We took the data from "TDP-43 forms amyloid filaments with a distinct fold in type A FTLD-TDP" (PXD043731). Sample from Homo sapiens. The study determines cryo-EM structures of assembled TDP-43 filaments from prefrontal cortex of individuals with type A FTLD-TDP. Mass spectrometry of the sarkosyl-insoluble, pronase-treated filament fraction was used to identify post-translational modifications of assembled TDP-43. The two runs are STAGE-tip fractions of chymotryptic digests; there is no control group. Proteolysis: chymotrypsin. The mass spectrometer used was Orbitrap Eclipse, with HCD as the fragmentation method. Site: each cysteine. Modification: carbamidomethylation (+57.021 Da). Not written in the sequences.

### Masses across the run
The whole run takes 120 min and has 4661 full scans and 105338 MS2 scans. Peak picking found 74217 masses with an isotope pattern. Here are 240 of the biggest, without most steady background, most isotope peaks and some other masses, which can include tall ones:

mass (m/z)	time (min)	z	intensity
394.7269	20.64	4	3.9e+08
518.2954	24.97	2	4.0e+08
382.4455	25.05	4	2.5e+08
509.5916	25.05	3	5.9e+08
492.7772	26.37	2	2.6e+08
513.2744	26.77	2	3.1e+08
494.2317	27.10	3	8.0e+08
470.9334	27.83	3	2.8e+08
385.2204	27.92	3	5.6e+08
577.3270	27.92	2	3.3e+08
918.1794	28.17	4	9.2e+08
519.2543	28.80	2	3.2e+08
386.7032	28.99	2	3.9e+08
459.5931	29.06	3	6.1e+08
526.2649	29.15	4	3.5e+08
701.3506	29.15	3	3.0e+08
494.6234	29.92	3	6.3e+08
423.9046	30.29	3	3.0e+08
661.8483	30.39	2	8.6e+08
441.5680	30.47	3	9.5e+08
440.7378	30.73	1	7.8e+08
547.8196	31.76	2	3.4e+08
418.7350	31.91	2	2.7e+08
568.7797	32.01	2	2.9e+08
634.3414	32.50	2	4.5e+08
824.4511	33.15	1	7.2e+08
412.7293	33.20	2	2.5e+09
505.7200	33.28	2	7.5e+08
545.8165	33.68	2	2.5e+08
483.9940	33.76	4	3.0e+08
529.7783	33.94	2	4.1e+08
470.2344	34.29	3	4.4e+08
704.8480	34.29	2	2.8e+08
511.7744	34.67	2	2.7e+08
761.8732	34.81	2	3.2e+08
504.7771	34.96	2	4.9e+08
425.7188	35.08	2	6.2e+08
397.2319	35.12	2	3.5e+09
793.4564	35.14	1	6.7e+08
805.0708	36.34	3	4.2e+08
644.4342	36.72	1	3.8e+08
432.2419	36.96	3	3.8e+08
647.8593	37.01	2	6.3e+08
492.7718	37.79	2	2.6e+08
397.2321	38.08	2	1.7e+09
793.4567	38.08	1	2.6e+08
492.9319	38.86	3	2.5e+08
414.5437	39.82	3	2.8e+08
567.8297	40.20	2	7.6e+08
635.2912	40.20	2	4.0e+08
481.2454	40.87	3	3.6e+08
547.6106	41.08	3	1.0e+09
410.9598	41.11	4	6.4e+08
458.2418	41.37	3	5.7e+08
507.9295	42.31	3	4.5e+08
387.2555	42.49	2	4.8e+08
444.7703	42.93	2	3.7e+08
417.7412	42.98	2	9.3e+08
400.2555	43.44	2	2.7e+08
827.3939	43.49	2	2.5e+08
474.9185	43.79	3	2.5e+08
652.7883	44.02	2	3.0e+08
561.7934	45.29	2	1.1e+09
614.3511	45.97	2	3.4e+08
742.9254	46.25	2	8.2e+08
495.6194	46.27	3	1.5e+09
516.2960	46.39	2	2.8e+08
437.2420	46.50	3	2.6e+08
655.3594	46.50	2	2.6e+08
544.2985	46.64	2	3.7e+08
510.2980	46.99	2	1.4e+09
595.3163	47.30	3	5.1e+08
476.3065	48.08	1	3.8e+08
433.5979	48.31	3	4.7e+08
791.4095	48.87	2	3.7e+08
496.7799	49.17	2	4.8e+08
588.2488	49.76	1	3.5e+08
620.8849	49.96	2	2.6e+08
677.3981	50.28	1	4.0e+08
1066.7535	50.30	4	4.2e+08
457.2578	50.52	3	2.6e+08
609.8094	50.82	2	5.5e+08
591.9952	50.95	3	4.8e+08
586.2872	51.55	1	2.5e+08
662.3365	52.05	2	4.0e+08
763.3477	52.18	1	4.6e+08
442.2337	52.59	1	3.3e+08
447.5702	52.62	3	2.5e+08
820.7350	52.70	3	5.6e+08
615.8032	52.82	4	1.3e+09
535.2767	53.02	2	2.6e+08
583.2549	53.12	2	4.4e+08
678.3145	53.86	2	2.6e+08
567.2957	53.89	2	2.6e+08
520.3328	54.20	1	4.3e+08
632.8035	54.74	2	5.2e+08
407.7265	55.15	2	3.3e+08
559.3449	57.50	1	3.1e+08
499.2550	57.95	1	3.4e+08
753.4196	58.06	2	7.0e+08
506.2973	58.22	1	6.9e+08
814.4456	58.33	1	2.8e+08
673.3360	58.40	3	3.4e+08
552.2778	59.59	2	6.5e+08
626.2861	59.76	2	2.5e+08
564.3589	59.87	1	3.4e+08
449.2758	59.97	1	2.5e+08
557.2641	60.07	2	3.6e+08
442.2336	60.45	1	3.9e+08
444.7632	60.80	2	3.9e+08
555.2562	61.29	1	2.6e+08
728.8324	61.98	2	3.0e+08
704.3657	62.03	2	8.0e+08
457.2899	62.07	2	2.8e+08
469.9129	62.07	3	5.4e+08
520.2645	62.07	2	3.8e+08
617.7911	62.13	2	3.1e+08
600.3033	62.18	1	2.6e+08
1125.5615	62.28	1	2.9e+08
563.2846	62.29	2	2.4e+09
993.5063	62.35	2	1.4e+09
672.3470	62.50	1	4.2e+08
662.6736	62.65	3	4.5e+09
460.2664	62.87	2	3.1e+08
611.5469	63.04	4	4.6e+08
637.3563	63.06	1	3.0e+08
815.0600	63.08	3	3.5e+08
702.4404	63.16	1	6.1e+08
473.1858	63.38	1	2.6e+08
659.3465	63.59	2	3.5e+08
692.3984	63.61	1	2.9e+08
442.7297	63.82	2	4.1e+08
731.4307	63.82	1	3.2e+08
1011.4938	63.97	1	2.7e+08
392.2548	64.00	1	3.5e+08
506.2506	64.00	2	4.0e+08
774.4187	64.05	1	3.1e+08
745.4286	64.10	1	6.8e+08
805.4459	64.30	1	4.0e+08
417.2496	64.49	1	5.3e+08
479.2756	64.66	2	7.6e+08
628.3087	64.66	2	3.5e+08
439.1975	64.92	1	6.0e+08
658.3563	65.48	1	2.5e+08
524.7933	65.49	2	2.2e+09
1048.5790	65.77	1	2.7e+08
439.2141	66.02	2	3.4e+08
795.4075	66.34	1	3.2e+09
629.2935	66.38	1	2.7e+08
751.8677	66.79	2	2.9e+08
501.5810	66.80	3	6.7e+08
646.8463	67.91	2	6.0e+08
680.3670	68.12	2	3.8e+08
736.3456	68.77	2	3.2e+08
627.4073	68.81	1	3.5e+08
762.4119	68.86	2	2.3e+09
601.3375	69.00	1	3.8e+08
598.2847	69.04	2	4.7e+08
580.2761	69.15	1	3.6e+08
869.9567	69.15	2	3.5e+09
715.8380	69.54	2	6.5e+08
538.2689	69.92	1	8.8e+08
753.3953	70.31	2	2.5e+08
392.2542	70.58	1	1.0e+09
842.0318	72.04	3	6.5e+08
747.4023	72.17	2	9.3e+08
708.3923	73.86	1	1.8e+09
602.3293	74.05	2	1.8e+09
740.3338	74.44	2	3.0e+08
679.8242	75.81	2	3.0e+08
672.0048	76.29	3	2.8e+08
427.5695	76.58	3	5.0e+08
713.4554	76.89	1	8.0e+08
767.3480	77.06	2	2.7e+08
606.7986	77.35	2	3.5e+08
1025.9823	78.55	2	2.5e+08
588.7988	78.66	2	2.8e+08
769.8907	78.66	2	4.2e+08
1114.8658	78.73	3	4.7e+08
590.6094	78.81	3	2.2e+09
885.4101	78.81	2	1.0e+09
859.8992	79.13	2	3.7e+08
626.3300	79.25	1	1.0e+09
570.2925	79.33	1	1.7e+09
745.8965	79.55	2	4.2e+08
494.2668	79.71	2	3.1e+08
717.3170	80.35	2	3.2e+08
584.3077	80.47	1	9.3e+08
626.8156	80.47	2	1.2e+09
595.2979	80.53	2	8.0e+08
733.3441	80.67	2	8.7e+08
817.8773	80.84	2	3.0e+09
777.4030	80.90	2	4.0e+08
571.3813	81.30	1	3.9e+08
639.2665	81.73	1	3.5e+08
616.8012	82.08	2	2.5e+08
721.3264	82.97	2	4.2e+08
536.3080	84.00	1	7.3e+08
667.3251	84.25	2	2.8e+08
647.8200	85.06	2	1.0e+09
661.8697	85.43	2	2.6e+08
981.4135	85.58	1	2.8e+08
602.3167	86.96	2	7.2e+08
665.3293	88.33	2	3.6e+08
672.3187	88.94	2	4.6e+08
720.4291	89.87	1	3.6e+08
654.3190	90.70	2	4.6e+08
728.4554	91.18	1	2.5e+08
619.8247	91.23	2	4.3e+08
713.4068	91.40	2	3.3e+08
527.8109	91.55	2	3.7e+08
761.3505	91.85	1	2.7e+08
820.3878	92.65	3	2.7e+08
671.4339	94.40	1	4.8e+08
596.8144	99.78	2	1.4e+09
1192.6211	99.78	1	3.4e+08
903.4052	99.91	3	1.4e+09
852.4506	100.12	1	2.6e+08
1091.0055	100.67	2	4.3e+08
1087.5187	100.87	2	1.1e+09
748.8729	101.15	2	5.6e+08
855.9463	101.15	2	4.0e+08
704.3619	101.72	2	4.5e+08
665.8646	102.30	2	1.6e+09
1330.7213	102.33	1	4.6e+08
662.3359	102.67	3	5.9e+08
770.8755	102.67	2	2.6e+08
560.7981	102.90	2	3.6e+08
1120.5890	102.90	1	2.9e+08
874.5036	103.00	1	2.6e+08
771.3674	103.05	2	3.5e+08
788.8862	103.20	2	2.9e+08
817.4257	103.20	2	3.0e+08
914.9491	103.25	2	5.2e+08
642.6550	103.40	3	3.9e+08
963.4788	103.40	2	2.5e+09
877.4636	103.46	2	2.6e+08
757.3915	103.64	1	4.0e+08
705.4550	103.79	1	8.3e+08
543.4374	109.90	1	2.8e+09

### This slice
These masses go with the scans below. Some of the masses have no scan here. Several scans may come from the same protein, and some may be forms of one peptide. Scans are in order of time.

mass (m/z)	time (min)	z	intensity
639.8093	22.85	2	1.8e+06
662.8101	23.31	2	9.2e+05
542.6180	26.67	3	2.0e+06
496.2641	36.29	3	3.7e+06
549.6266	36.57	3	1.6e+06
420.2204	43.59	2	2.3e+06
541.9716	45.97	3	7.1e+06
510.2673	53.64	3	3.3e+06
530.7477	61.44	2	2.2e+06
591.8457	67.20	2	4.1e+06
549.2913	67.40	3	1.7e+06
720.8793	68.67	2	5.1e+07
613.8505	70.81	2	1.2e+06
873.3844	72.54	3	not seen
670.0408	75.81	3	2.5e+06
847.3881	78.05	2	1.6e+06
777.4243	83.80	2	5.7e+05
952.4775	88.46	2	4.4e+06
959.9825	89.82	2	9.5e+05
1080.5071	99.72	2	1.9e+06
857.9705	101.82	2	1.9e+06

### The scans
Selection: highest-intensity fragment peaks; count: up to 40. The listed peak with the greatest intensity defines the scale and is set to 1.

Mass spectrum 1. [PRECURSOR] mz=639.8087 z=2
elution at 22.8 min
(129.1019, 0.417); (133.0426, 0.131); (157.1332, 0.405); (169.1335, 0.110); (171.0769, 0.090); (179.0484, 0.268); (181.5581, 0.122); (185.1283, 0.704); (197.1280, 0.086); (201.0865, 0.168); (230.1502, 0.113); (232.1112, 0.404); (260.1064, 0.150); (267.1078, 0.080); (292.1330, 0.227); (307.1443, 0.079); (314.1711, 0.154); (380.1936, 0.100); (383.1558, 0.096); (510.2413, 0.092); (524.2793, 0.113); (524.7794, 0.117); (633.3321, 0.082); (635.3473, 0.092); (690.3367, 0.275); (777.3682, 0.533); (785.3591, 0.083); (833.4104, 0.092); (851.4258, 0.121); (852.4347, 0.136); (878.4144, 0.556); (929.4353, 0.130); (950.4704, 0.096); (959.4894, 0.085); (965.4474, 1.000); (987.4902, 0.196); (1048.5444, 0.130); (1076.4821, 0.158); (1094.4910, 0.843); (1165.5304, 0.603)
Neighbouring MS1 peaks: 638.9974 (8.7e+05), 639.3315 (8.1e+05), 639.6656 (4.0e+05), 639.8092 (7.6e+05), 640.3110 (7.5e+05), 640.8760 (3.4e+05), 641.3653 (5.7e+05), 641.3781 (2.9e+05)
Proposed peptides:
  IAESTSGRGQCL, probability 99%
Peak assignments: y9 = 965.4474, y10 = 1094.4910, b2 = 185.1283, y11 = 1165.5304, y8 = 878.4144, y7 = 777.3682, a2 = 157.1332, y6 = 690.3367, y2 = 292.1330, b10 = 987.4902, int. AE = 201.0865, y10-H2O = 1076.4821, b3 = 314.1711, Imm-C(cam) = 133.0426, a10 = 959.4894

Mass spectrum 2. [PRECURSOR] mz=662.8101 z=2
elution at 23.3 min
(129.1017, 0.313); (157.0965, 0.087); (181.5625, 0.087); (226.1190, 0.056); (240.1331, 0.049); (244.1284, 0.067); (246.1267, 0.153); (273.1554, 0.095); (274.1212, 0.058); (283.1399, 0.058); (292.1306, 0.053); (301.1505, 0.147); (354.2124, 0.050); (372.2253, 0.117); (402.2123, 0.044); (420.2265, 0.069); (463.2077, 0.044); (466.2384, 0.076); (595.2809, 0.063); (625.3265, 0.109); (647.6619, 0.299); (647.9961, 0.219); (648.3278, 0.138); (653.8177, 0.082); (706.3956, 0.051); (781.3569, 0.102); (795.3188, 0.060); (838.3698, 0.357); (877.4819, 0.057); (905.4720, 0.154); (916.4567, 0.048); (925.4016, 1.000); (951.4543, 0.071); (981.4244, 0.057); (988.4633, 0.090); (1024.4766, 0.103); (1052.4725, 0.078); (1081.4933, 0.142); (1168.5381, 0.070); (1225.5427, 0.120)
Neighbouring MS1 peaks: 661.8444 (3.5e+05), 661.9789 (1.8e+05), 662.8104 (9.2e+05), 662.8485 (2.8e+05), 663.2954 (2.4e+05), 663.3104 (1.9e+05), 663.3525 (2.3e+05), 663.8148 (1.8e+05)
Proposed peptides:
  VGSGVSGGEEGARY, probability 99%
Peak assignments: y9 = 925.4016, y8 = 838.3698, a2 = 129.1017, b4 = 301.1505, y11 = 1081.4933, y13 = 1225.5427, y10 = 1024.4766, y7 = 781.3569, a4 = 273.1554, b2 = 157.0965, prec-H2O++ = 653.8177, y4 = 466.2384, y12 = 1168.5381, b3 = 244.1284, y5 = 595.2809, b4-H2O = 283.1399, b3-H2O = 226.1190, y9++ = 463.2077

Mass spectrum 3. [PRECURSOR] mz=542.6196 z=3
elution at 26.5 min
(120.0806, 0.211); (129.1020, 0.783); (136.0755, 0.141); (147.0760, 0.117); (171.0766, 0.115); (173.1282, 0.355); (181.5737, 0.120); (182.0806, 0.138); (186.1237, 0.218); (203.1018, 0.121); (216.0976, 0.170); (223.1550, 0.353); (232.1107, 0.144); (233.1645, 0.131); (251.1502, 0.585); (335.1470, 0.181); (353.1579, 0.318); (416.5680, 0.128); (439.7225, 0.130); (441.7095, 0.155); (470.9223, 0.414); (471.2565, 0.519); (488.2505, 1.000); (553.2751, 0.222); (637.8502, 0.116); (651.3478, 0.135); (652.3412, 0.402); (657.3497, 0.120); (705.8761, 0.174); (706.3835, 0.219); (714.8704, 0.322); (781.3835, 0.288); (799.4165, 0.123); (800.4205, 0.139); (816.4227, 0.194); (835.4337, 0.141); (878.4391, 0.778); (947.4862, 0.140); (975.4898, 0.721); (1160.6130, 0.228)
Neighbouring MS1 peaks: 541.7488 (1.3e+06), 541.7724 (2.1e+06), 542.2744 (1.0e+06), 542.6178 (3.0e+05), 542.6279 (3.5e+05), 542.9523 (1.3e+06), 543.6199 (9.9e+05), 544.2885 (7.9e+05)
Proposed peptides:
  SQHLGKPPEVTNRY, probability 99%
Peak assignments: y8++ = 488.2505, y7 = 878.4391, y8 = 975.4898, int. HL = 251.1502, y12+++ isotope = 471.2565, y12+++ = 470.9223, y5 = 652.3412, int. HL-CO = 223.1550, b3 = 353.1579, y6 = 781.3835, y10 = 1160.6130, y4 = 553.2751, y12++ isotope = 706.3835, int. GK = 186.1237, b3-H2O = 335.1470, y12++ = 705.8761, b2 = 216.0976, Imm-Y = 136.0755, y1 = 182.0806, b6 = 651.3478, y7++ = 439.7225

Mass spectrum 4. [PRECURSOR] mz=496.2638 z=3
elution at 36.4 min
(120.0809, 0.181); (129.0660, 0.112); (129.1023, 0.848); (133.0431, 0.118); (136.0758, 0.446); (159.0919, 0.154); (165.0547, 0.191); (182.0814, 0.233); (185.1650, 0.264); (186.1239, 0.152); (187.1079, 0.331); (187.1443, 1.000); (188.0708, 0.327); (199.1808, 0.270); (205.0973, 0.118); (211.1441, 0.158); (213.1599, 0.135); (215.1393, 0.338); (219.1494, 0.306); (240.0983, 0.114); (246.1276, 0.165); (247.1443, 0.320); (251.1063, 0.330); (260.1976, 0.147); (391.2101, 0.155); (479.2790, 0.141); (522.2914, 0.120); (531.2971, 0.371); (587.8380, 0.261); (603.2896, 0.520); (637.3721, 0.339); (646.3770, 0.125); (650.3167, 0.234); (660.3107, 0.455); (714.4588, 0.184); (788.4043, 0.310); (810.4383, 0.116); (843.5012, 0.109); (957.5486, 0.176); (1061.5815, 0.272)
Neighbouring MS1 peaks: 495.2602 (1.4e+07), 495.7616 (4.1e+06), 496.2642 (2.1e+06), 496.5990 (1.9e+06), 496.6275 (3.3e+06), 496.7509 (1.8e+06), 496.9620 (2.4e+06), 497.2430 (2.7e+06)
Proposed peptides:
  QQCINEAQRVKL, probability 90%
Peak assignments: y6 = 714.4588, y8 = 957.5486, y2 = 260.1976, y8++ = 479.2790, Imm-C(cam) = 133.0431, b2-NH3 = 240.0983, y7 = 843.5012

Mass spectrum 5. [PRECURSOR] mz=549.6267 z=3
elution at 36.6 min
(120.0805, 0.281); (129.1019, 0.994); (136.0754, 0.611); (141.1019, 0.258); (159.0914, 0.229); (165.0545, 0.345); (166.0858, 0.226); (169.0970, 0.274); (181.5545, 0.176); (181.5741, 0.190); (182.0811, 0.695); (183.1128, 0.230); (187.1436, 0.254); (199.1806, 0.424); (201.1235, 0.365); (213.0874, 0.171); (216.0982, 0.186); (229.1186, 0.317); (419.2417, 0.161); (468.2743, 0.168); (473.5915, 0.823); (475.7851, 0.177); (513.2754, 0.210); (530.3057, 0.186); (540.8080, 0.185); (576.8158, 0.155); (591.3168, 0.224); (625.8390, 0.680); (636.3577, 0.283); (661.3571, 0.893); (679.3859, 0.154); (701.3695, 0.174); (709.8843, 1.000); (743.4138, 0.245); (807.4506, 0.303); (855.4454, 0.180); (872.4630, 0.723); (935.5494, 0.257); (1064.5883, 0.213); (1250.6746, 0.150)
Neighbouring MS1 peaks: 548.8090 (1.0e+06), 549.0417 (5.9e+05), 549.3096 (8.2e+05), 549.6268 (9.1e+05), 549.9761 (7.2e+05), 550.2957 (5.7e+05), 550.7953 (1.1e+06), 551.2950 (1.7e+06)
Proposed peptides:
  LDPAWEKQQRKTF, probability 99%
Peak assignments: y11++ = 709.8843, y10++ = 661.3571, y11+++ = 473.5915, y9++ = 625.8390, a2 = 201.1235, b2 = 229.1186, y6 = 807.4506, Imm-F = 120.0805, y7 = 935.5494, Imm-W = 159.0914, y1 = 166.0858, y8 = 1064.5883, y11-NH3++ = 701.3695, y7++ = 468.2743, y5 = 679.3859, y9 = 1250.6746

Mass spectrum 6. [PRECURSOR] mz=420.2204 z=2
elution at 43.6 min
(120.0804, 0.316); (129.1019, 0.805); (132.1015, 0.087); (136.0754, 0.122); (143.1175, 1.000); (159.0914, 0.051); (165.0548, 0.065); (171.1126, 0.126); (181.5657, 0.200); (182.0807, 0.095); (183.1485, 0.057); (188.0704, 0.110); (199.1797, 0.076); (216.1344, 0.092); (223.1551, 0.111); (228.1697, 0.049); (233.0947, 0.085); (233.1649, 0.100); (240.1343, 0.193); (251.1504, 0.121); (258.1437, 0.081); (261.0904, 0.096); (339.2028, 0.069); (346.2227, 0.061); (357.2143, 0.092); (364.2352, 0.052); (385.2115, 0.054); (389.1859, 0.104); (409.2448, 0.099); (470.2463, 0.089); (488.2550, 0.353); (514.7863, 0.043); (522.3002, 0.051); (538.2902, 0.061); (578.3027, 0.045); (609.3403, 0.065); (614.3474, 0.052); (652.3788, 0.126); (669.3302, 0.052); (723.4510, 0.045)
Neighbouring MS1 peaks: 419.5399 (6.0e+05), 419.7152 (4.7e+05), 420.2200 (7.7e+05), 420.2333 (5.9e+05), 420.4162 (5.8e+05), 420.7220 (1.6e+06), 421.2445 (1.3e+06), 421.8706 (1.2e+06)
Proposed peptides:
  GIMEKVY, probability 75%
Peak assignments: a2 = 143.1175, int. MEKV = 488.2550, b2 = 171.1126, Imm-Y = 136.0754, int. MEK = 389.1859, y3 = 409.2448, y1 = 182.0807, int. EKV = 357.2143, int. EKV-H2O = 339.2028, y4 = 538.2902, y5 = 669.3302

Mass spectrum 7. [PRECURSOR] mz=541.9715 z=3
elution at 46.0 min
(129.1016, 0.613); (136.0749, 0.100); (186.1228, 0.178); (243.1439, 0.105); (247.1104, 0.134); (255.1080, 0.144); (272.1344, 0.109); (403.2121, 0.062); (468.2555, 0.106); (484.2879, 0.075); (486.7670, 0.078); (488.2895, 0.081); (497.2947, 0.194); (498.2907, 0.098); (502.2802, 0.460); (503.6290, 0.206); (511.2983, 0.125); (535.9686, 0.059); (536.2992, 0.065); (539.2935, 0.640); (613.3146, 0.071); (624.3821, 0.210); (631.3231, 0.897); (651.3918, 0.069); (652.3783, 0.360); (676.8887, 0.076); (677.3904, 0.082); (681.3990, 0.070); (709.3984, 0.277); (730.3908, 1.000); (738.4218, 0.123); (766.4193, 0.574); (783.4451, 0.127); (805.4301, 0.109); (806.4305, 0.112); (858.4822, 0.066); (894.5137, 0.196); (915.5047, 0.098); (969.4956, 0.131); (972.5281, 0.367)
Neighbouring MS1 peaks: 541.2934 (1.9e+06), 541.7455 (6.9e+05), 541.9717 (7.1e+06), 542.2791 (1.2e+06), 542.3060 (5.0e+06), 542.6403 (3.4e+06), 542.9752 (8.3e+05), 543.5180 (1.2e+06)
Proposed peptides:
  DRPVAIGGKVEVRPM, probability 99%
Peak assignments: y6 = 730.3908, y5 = 631.3231, b5 = 539.2935, b8 = 766.4193, y4 = 502.2802, y9 = 972.5281, b6 = 652.3783, b7 = 709.3984, a6 = 624.3821, y14+++ = 503.6290, b9 = 894.5137, b10++ = 497.2947, int. GK = 186.1228, b2-NH3 = 255.1080, y2 = 247.1104, a5 = 511.2983, a8 = 738.4218, b2 = 272.1344, b4 = 468.2555, int. GGK = 243.1439, y8 = 915.5047, y13++ isotope = 677.3904, b10-H2O++ = 488.2895, y9++ = 486.7670, y13++ = 676.8887, int. VEVR = 484.2879, y5-H2O = 613.3146, a7 = 681.3990, y7 = 858.4822, prec-NH3+++ = 536.2992, y3 = 403.2121, prec-H2O+++ = 535.9686

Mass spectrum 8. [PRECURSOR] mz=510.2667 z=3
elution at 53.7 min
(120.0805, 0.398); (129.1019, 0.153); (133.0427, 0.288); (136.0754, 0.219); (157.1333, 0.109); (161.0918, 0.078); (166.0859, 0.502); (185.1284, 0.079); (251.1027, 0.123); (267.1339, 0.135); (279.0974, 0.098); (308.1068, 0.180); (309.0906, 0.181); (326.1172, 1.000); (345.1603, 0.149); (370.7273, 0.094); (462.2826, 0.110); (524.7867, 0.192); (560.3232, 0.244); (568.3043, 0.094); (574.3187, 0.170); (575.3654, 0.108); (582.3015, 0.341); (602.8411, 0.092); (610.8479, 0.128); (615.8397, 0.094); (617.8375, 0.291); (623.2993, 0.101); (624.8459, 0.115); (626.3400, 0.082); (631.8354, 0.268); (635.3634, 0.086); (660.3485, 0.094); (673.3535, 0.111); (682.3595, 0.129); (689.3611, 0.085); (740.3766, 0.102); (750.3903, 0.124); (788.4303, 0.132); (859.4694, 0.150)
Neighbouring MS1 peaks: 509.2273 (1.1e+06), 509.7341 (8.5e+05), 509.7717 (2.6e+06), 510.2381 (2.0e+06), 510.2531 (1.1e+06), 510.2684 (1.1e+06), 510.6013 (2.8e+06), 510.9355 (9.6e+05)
Proposed peptides:
  DHRLIDGREAVTF, probability 90%
Peak assignments: y1 = 166.0859, Imm-F = 120.0805, b10++ = 582.3015, b11++ = 631.8354, y2 = 267.1339, b12++ = 682.3595, b6 = 750.3903, b12-H2O++ = 673.3535, b5 = 635.3634

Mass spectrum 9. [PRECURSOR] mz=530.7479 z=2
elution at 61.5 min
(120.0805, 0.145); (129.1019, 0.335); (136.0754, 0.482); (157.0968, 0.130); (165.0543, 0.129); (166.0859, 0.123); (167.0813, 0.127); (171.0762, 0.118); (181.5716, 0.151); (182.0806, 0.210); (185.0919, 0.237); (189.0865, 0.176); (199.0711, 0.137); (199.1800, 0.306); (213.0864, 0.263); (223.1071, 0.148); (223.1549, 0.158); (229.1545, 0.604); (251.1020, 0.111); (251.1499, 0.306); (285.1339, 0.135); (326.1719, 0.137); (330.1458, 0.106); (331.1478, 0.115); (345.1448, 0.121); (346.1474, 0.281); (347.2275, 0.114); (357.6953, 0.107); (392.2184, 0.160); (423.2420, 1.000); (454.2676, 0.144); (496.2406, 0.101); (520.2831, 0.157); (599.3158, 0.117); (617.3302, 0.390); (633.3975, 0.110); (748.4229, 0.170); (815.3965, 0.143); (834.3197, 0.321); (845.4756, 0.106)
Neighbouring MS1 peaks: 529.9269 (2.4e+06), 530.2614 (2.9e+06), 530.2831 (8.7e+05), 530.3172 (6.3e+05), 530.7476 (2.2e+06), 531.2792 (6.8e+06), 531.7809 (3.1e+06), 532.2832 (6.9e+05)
Proposed peptides:
  ILNMNDHGF, probability 90%
Peak assignments: y7 = 834.3197, a2 = 199.1800, y2 = 223.1071, Imm-F = 120.0805, y1 = 166.0859

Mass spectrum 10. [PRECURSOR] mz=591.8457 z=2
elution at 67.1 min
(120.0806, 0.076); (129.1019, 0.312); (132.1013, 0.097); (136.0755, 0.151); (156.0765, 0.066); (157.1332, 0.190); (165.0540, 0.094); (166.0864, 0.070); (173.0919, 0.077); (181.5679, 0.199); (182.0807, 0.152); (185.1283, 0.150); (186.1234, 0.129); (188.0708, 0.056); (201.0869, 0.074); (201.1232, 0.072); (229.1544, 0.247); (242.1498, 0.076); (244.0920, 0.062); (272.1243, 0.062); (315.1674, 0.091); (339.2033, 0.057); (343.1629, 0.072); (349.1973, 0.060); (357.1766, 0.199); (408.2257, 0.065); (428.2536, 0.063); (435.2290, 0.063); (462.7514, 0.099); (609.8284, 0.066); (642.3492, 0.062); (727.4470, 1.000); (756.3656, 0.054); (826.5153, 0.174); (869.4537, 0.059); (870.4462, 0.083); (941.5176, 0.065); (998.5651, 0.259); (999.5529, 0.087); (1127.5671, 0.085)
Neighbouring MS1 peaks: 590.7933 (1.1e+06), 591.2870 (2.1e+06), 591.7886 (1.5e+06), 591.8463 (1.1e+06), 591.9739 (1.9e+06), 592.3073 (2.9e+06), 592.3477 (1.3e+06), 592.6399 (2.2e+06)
Proposed peptides:
  LAGDVPAARSIL, probability 90%
Peak assignments: y7 = 727.4470, y10 = 998.5651, b4 = 357.1766, a2 = 157.1332, y8 = 826.5153, b2 = 185.1283, y1 = 132.1013, b3 = 242.1498, int. SI = 201.1232, int. AGDV = 343.1629, int. AGD = 244.0920, int. GDV = 272.1243, int. VPAA = 339.2033

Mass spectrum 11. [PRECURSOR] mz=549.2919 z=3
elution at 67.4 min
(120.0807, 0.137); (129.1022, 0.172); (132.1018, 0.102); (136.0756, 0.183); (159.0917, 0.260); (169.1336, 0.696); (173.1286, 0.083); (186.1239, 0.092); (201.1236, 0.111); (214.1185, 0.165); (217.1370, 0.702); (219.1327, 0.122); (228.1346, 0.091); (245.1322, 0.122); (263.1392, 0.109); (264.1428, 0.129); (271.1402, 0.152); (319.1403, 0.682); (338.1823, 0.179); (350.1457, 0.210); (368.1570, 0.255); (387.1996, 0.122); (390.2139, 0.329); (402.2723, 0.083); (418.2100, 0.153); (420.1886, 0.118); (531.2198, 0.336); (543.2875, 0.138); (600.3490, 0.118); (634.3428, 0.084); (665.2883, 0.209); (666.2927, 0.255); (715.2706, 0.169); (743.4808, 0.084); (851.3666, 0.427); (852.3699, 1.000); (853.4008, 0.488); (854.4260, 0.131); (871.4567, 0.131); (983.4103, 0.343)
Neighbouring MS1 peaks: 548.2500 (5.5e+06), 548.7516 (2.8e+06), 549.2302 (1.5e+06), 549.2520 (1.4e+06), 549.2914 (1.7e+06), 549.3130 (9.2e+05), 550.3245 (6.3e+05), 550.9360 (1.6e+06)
Proposed peptides:
  QSCDLEVANKVKAAL, probability 60%
Peak assignments: b6-H2O = 715.2706, prec-H2O+++ = 543.2875, y1 = 132.1018, y7 = 743.4808, y4 = 402.2723

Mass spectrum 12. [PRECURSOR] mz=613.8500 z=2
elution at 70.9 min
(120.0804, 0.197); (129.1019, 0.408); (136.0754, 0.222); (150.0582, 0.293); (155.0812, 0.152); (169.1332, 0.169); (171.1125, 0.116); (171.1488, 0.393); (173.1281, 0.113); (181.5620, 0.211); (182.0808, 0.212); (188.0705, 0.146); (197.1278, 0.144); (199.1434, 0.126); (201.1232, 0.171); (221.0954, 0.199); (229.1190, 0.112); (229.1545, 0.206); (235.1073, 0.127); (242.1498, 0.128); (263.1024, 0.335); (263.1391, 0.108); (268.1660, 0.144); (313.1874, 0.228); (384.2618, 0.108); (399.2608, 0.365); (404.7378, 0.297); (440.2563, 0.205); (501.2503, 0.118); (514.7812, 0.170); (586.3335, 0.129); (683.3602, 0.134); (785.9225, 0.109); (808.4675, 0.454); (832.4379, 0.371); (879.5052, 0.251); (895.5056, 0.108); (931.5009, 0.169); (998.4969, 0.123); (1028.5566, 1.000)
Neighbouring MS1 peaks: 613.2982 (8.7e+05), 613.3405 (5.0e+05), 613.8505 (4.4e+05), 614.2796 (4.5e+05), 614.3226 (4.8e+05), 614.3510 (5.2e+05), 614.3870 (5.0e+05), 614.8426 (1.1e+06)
Proposed peptides:
  VVPVIRNVEAM, probability 99%
Peak assignments: y9 = 1028.5566, a2 = 171.1488, y7 = 832.4379, y1 = 150.0582, y2 = 221.0954, y9++ = 514.7812, y8 = 931.5009, b2 = 199.1434

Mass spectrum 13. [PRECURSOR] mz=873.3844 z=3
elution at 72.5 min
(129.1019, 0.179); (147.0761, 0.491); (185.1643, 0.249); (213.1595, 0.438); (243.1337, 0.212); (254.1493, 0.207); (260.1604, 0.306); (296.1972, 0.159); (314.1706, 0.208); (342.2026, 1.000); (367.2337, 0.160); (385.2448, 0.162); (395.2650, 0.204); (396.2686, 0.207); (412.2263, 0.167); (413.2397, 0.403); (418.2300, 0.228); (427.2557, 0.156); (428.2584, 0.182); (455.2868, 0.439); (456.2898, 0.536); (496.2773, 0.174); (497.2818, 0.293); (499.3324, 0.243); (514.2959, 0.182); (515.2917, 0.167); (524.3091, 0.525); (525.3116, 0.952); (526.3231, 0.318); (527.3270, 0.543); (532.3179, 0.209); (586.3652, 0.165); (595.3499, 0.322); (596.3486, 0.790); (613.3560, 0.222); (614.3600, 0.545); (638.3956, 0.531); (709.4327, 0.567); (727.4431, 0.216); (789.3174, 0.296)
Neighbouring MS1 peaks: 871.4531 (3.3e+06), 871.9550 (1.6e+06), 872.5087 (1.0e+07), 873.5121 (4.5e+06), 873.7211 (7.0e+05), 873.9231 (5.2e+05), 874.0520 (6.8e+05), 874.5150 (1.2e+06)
Proposed peptides:
  QGIAAKVGTGEPCCDWVGDEGAGHF, probability 60%
Peak assignments: y8 = 789.3174

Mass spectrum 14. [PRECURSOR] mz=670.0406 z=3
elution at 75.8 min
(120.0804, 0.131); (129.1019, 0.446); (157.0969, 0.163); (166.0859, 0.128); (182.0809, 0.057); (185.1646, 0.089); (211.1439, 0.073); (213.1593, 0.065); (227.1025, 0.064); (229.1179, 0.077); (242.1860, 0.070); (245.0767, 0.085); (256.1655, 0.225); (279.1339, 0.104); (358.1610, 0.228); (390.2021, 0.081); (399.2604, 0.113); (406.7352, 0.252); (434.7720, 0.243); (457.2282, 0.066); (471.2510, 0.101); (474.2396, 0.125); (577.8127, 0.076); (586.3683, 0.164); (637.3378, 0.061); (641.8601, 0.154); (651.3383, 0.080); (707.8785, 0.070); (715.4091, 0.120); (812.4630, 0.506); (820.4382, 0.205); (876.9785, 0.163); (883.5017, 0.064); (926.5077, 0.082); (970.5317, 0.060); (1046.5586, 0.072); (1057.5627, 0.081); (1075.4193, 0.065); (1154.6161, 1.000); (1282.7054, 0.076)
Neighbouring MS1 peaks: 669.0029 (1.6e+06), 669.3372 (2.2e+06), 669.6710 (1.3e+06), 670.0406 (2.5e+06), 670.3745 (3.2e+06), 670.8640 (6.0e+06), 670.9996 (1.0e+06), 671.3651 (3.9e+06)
Proposed peptides:
  GVVLDEIKPSSAPELQAVR, probability 99%
Peak assignments: y11 = 1154.6161, y7 = 812.4630, a2 = 129.1019, y7++ = 406.7352, int. LDE = 358.1610, b3 = 256.1655, y15++ = 820.4382, y5 = 586.3683, y16++ = 876.9785, b2 = 157.0969, y12++ = 641.8601, y6 = 715.4091, int. VL-CO = 185.1646, int. DE = 245.0767, y17++ = 926.5077, y10 = 1057.5627, int. LD = 229.1179, y11++ = 577.8127, y12 = 1282.7054, int. IK = 242.1860, int. VLDE = 457.2282, int. VL = 213.1593, int. PE = 227.1025, y8 = 883.5017, y9 = 970.5317

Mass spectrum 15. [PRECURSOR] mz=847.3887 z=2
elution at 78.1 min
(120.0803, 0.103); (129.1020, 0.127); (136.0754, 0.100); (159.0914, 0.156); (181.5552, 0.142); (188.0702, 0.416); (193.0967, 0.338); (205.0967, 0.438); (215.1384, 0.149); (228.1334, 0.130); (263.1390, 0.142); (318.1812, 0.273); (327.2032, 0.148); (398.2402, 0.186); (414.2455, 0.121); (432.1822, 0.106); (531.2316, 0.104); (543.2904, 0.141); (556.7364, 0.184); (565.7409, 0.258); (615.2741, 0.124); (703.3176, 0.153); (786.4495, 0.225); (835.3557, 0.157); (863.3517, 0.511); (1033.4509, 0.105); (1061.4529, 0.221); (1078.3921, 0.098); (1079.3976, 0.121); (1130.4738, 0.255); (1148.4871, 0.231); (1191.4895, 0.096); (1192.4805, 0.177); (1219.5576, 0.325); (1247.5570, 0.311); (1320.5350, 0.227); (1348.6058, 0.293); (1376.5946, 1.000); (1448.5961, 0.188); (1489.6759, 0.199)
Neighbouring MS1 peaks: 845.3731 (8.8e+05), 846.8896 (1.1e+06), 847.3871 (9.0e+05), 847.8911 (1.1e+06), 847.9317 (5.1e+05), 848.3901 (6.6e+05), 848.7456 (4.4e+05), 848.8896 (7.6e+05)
Proposed peptides:
  SRAVECCPTSVELW, probability 99%
Peak assignments: b12 = 1376.5946, b7 = 863.3517, y1 = 205.0967, a11 = 1219.5576, b11 = 1247.5570, a12 = 1348.6058, y2 = 318.1812, b10-H2O++ = 565.7409, b10-H2O = 1130.4738, b10 = 1148.4871, b9 = 1061.4529, b13 = 1489.6759, a7 = 835.3557, Imm-W = 159.0914, b6 = 703.3176, b5 = 543.2904, b11-H2O++ = 615.2741, b4 = 414.2455, b7++ = 432.1822, a9 = 1033.4509, b9++ = 531.2316

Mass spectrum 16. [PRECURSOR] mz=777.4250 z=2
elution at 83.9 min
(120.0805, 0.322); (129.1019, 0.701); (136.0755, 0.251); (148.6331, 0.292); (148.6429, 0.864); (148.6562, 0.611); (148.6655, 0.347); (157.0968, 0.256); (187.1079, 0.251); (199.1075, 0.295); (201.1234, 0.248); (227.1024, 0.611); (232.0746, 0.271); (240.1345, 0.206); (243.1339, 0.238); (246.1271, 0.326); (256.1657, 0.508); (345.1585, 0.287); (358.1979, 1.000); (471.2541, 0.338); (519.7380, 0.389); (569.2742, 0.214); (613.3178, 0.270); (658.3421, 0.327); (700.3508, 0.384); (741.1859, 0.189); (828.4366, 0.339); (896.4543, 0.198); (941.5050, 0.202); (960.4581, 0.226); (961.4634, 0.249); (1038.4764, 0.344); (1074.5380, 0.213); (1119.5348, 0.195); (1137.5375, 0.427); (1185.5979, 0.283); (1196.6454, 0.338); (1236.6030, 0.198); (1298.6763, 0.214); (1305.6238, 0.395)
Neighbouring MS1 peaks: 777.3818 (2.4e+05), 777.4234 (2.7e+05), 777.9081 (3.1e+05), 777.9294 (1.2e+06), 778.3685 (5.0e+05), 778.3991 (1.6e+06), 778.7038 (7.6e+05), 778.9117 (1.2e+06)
Relative to scan 14, the neutral mass is about 454.26 Da lighter. The peaks in common include scan 14's b2 and b3. Moved by the same mass: scan 14's y7 to 358.1979 (y3 here), y11 to 700.3508 (y7 here), y12 to 828.4366 (y8 here).
Proposed peptides:
  GVVLDEIKPSSAPEL, probability 99%
Peak assignments: y3 = 358.1979, a2 = 129.1019, b3 = 256.1657, y7 = 700.3508, y8 = 828.4366, b12 = 1196.6454, y11 = 1185.5979, b6 = 613.3178, b2 = 157.0968, y2-H2O = 243.1339, y12 = 1298.6763

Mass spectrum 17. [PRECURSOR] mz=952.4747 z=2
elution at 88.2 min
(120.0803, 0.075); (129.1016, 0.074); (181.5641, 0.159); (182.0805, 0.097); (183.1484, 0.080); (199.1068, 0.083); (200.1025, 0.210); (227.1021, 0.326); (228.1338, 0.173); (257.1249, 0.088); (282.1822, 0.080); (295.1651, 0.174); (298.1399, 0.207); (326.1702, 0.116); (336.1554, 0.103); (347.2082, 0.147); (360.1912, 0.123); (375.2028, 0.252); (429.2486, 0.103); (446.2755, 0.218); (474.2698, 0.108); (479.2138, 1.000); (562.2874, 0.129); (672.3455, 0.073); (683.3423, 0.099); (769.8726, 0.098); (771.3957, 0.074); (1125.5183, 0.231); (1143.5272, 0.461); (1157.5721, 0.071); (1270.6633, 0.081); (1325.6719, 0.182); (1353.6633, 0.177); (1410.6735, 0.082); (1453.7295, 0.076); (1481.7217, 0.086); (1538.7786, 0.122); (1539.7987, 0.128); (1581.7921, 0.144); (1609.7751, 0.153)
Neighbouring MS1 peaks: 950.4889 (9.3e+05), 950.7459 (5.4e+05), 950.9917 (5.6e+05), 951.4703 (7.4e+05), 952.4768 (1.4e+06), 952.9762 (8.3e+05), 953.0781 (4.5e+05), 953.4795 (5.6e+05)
Proposed peptides:
  EGEGSGLIREDPIGAGALY, probability 90%
Peak assignments: b11 = 1143.5272, b11-H2O = 1125.5183, int. AGA = 200.1025, a13 = 1325.6719, b13 = 1353.6633, y2 = 295.1651, b17 = 1609.7751, a17 = 1581.7921, int. DPI = 326.1702, b16++ = 769.8726, y1 = 182.0805, int. GAGA = 257.1249, b15 = 1481.7217, b14 = 1410.6735, a15 = 1453.7295

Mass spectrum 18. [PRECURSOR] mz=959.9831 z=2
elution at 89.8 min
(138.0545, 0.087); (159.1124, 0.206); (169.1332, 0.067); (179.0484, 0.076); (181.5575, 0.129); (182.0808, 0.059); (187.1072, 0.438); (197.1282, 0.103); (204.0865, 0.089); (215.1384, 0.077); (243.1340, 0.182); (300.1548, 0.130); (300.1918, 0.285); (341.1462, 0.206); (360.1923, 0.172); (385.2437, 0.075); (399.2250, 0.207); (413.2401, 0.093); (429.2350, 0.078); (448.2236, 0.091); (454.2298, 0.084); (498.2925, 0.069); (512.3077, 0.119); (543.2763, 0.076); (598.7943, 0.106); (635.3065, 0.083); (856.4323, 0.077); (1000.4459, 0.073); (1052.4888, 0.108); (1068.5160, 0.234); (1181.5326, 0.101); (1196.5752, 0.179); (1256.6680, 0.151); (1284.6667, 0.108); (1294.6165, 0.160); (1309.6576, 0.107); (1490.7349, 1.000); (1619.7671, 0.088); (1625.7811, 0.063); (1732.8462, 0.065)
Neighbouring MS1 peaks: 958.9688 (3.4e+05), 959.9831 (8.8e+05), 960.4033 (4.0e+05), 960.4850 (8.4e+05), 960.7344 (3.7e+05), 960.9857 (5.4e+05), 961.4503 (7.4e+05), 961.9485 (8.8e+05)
Proposed peptides:
  SVLEPVLERCTPDQLY, probability 99%
Peak assignments: y12 = 1490.7349, b2 = 187.1072, b3 = 300.1918, a2 = 159.1124, int. PDQ = 341.1462, int. LE = 243.1340, y10 = 1294.6165, a11 = 1256.6680, y8 = 1052.4888, b11 = 1284.6667, int. PV = 197.1282, y9 = 1181.5326, y13 = 1619.7671, int. PDQL = 454.2298, y5 = 635.3065, b4 = 429.2350, int. LE-CO = 215.1384, int. PV-CO = 169.1332, y14 = 1732.8462, y1 = 182.0808

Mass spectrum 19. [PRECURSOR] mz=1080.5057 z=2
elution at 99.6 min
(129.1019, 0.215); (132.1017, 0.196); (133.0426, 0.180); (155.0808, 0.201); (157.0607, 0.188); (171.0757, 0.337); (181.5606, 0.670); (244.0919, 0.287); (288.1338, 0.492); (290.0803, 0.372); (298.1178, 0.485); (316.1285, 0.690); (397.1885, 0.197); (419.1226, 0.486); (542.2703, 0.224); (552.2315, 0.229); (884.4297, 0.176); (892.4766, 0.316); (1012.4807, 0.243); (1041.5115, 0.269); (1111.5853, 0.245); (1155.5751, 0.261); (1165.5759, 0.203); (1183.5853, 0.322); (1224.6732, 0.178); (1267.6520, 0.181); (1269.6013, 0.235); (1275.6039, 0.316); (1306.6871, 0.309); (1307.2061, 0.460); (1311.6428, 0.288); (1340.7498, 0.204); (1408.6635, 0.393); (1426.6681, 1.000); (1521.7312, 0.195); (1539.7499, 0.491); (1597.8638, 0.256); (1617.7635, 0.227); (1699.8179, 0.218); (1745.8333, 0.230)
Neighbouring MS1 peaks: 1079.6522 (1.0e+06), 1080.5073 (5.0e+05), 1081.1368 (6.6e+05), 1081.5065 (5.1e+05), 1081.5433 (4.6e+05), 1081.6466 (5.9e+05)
Proposed peptides:
  EWVQDNIRAAQDLCEEAL, probability 99%
Peak assignments: b12 = 1426.6681, b2 = 316.1285, a2 = 288.1338, b13 = 1539.7499, int. CEE = 419.1226, b2-H2O = 298.1178, b12-H2O = 1408.6635, int. CE = 290.0803, b10 = 1183.5853, y11 = 1275.6039, b11 = 1311.6428, int. QD = 244.0919, b8 = 1041.5115, y15 = 1745.8333, y14 = 1617.7635, b10-H2O = 1165.5759, b3-H2O = 397.1885, y1 = 132.1017, b13-H2O = 1521.7312, Imm-C(cam) = 133.0426

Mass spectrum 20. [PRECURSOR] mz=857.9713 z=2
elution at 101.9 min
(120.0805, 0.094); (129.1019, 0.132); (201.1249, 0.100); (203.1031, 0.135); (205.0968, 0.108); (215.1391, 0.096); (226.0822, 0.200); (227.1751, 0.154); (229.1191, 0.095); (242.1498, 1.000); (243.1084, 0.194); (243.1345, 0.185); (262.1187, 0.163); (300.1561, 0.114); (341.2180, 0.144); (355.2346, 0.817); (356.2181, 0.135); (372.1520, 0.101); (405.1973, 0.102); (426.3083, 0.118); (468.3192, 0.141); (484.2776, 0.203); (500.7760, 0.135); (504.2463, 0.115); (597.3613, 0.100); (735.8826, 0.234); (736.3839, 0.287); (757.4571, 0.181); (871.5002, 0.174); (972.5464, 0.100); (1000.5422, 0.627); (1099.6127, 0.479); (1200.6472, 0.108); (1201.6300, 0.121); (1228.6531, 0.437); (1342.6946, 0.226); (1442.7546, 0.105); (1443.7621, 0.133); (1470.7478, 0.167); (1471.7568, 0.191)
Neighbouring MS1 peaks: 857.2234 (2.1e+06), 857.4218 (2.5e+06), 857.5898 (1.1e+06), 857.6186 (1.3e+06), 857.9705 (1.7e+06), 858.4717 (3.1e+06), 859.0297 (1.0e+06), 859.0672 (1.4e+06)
Proposed peptides:
  TTIARTINEVENQIL, probability 99%
Peak assignments: y3-H2O = 355.2346, b9 = 1000.5422, b10 = 1099.6127, b11 = 1228.6531, b13++ isotope = 736.3839, b13++ = 735.8826, b12 = 1342.6946, b13 isotope = 1471.7568, b7 = 757.4571, b8 = 871.5002, b13 = 1470.7478, y2-H2O = 227.1751, y3-NH3 = 356.2181, b2 = 203.1031, b9++ = 500.7760, a13 isotope = 1443.7621, a13 = 1442.7546, int. ENQ = 372.1520, a9 = 972.5464

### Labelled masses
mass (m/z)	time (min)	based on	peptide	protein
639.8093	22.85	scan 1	IAESTSGRGQCL	MRPL22
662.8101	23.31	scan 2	VGSGVSGGEEGARY	PGD
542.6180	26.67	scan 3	SQHLGKPPEVTNRY	COPE
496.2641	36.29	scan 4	QQCINEAQRVKL	COPE
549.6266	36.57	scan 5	LDPAWEKQQRKTF	ACTN1 (or a close relative)
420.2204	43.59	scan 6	GIMEKVY (uncertain)	MRPL22, if the peptide is right
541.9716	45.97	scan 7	DRPVAIGGKVEVRPM	DLST
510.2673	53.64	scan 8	DHRLIDGREAVTF	DLST
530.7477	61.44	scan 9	ILNMNDHGF	PGD
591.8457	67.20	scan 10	LAGDVPAARSIL	PRPF6
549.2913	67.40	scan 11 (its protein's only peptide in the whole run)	QSCDLEVANKVKAAL (uncertain)	PUM3, if the peptide is right (rests on one peptide)
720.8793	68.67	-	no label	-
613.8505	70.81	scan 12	VVPVIRNVEAM	DLST
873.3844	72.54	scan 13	QGIAAKVGTGEPCCDWVGDEGAGHF (uncertain)	PGD, if the peptide is right
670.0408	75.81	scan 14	GVVLDEIKPSSAPELQAVR	COPE
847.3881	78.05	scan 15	SRAVECCPTSVELW	PRPF6
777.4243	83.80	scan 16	GVVLDEIKPSSAPEL	COPE
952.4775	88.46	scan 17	EGEGSGLIREDPIGAGALY	MT-ND6
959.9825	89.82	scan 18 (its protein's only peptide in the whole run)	SVLEPVLERCTPDQLY	ELOA (rests on one peptide)
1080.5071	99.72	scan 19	EWVQDNIRAAQDLCEEAL	PRPF6
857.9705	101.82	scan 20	TTIARTINEVENQIL	ACTN1 (or a close relative)

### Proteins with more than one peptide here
- Scans 2 and 9: 2 peptides of 6-phosphogluconate dehydrogenase, decarboxylating (PGD, P52209). These scans cover residues 19-27 and 124-137 of its 483 residues. Scan 13 may belong here too.
- Scans 3, 4, 14 and 16: 4 peptides of Coatomer subunit epsilon (COPE, O14579). These scans cover residues 32-43, 67-85 and 260-273 of its 308 residues.
- Scans 5 and 20: 2 peptides of Alpha-actinin-1 (ACTN1, P12814). These scans cover residues 25-37 and 722-736 of its 892 residues. Each could also come from a close relative.
- Scans 7, 8 and 12: 3 peptides of Dihydrolipoyllysine-residue succinyltransferase component of 2-oxoglutarate dehydrogenase complex, mitochondrial (DLST, P36957). These scans cover residues 328-338, 401-415 and 423-435 of its 453 residues.
- Scans 10, 15 and 19: 3 peptides of Pre-mRNA-processing factor 6 (PRPF6, O94906). These scans cover residues 424-437, 620-631 and 685-702 of its 941 residues.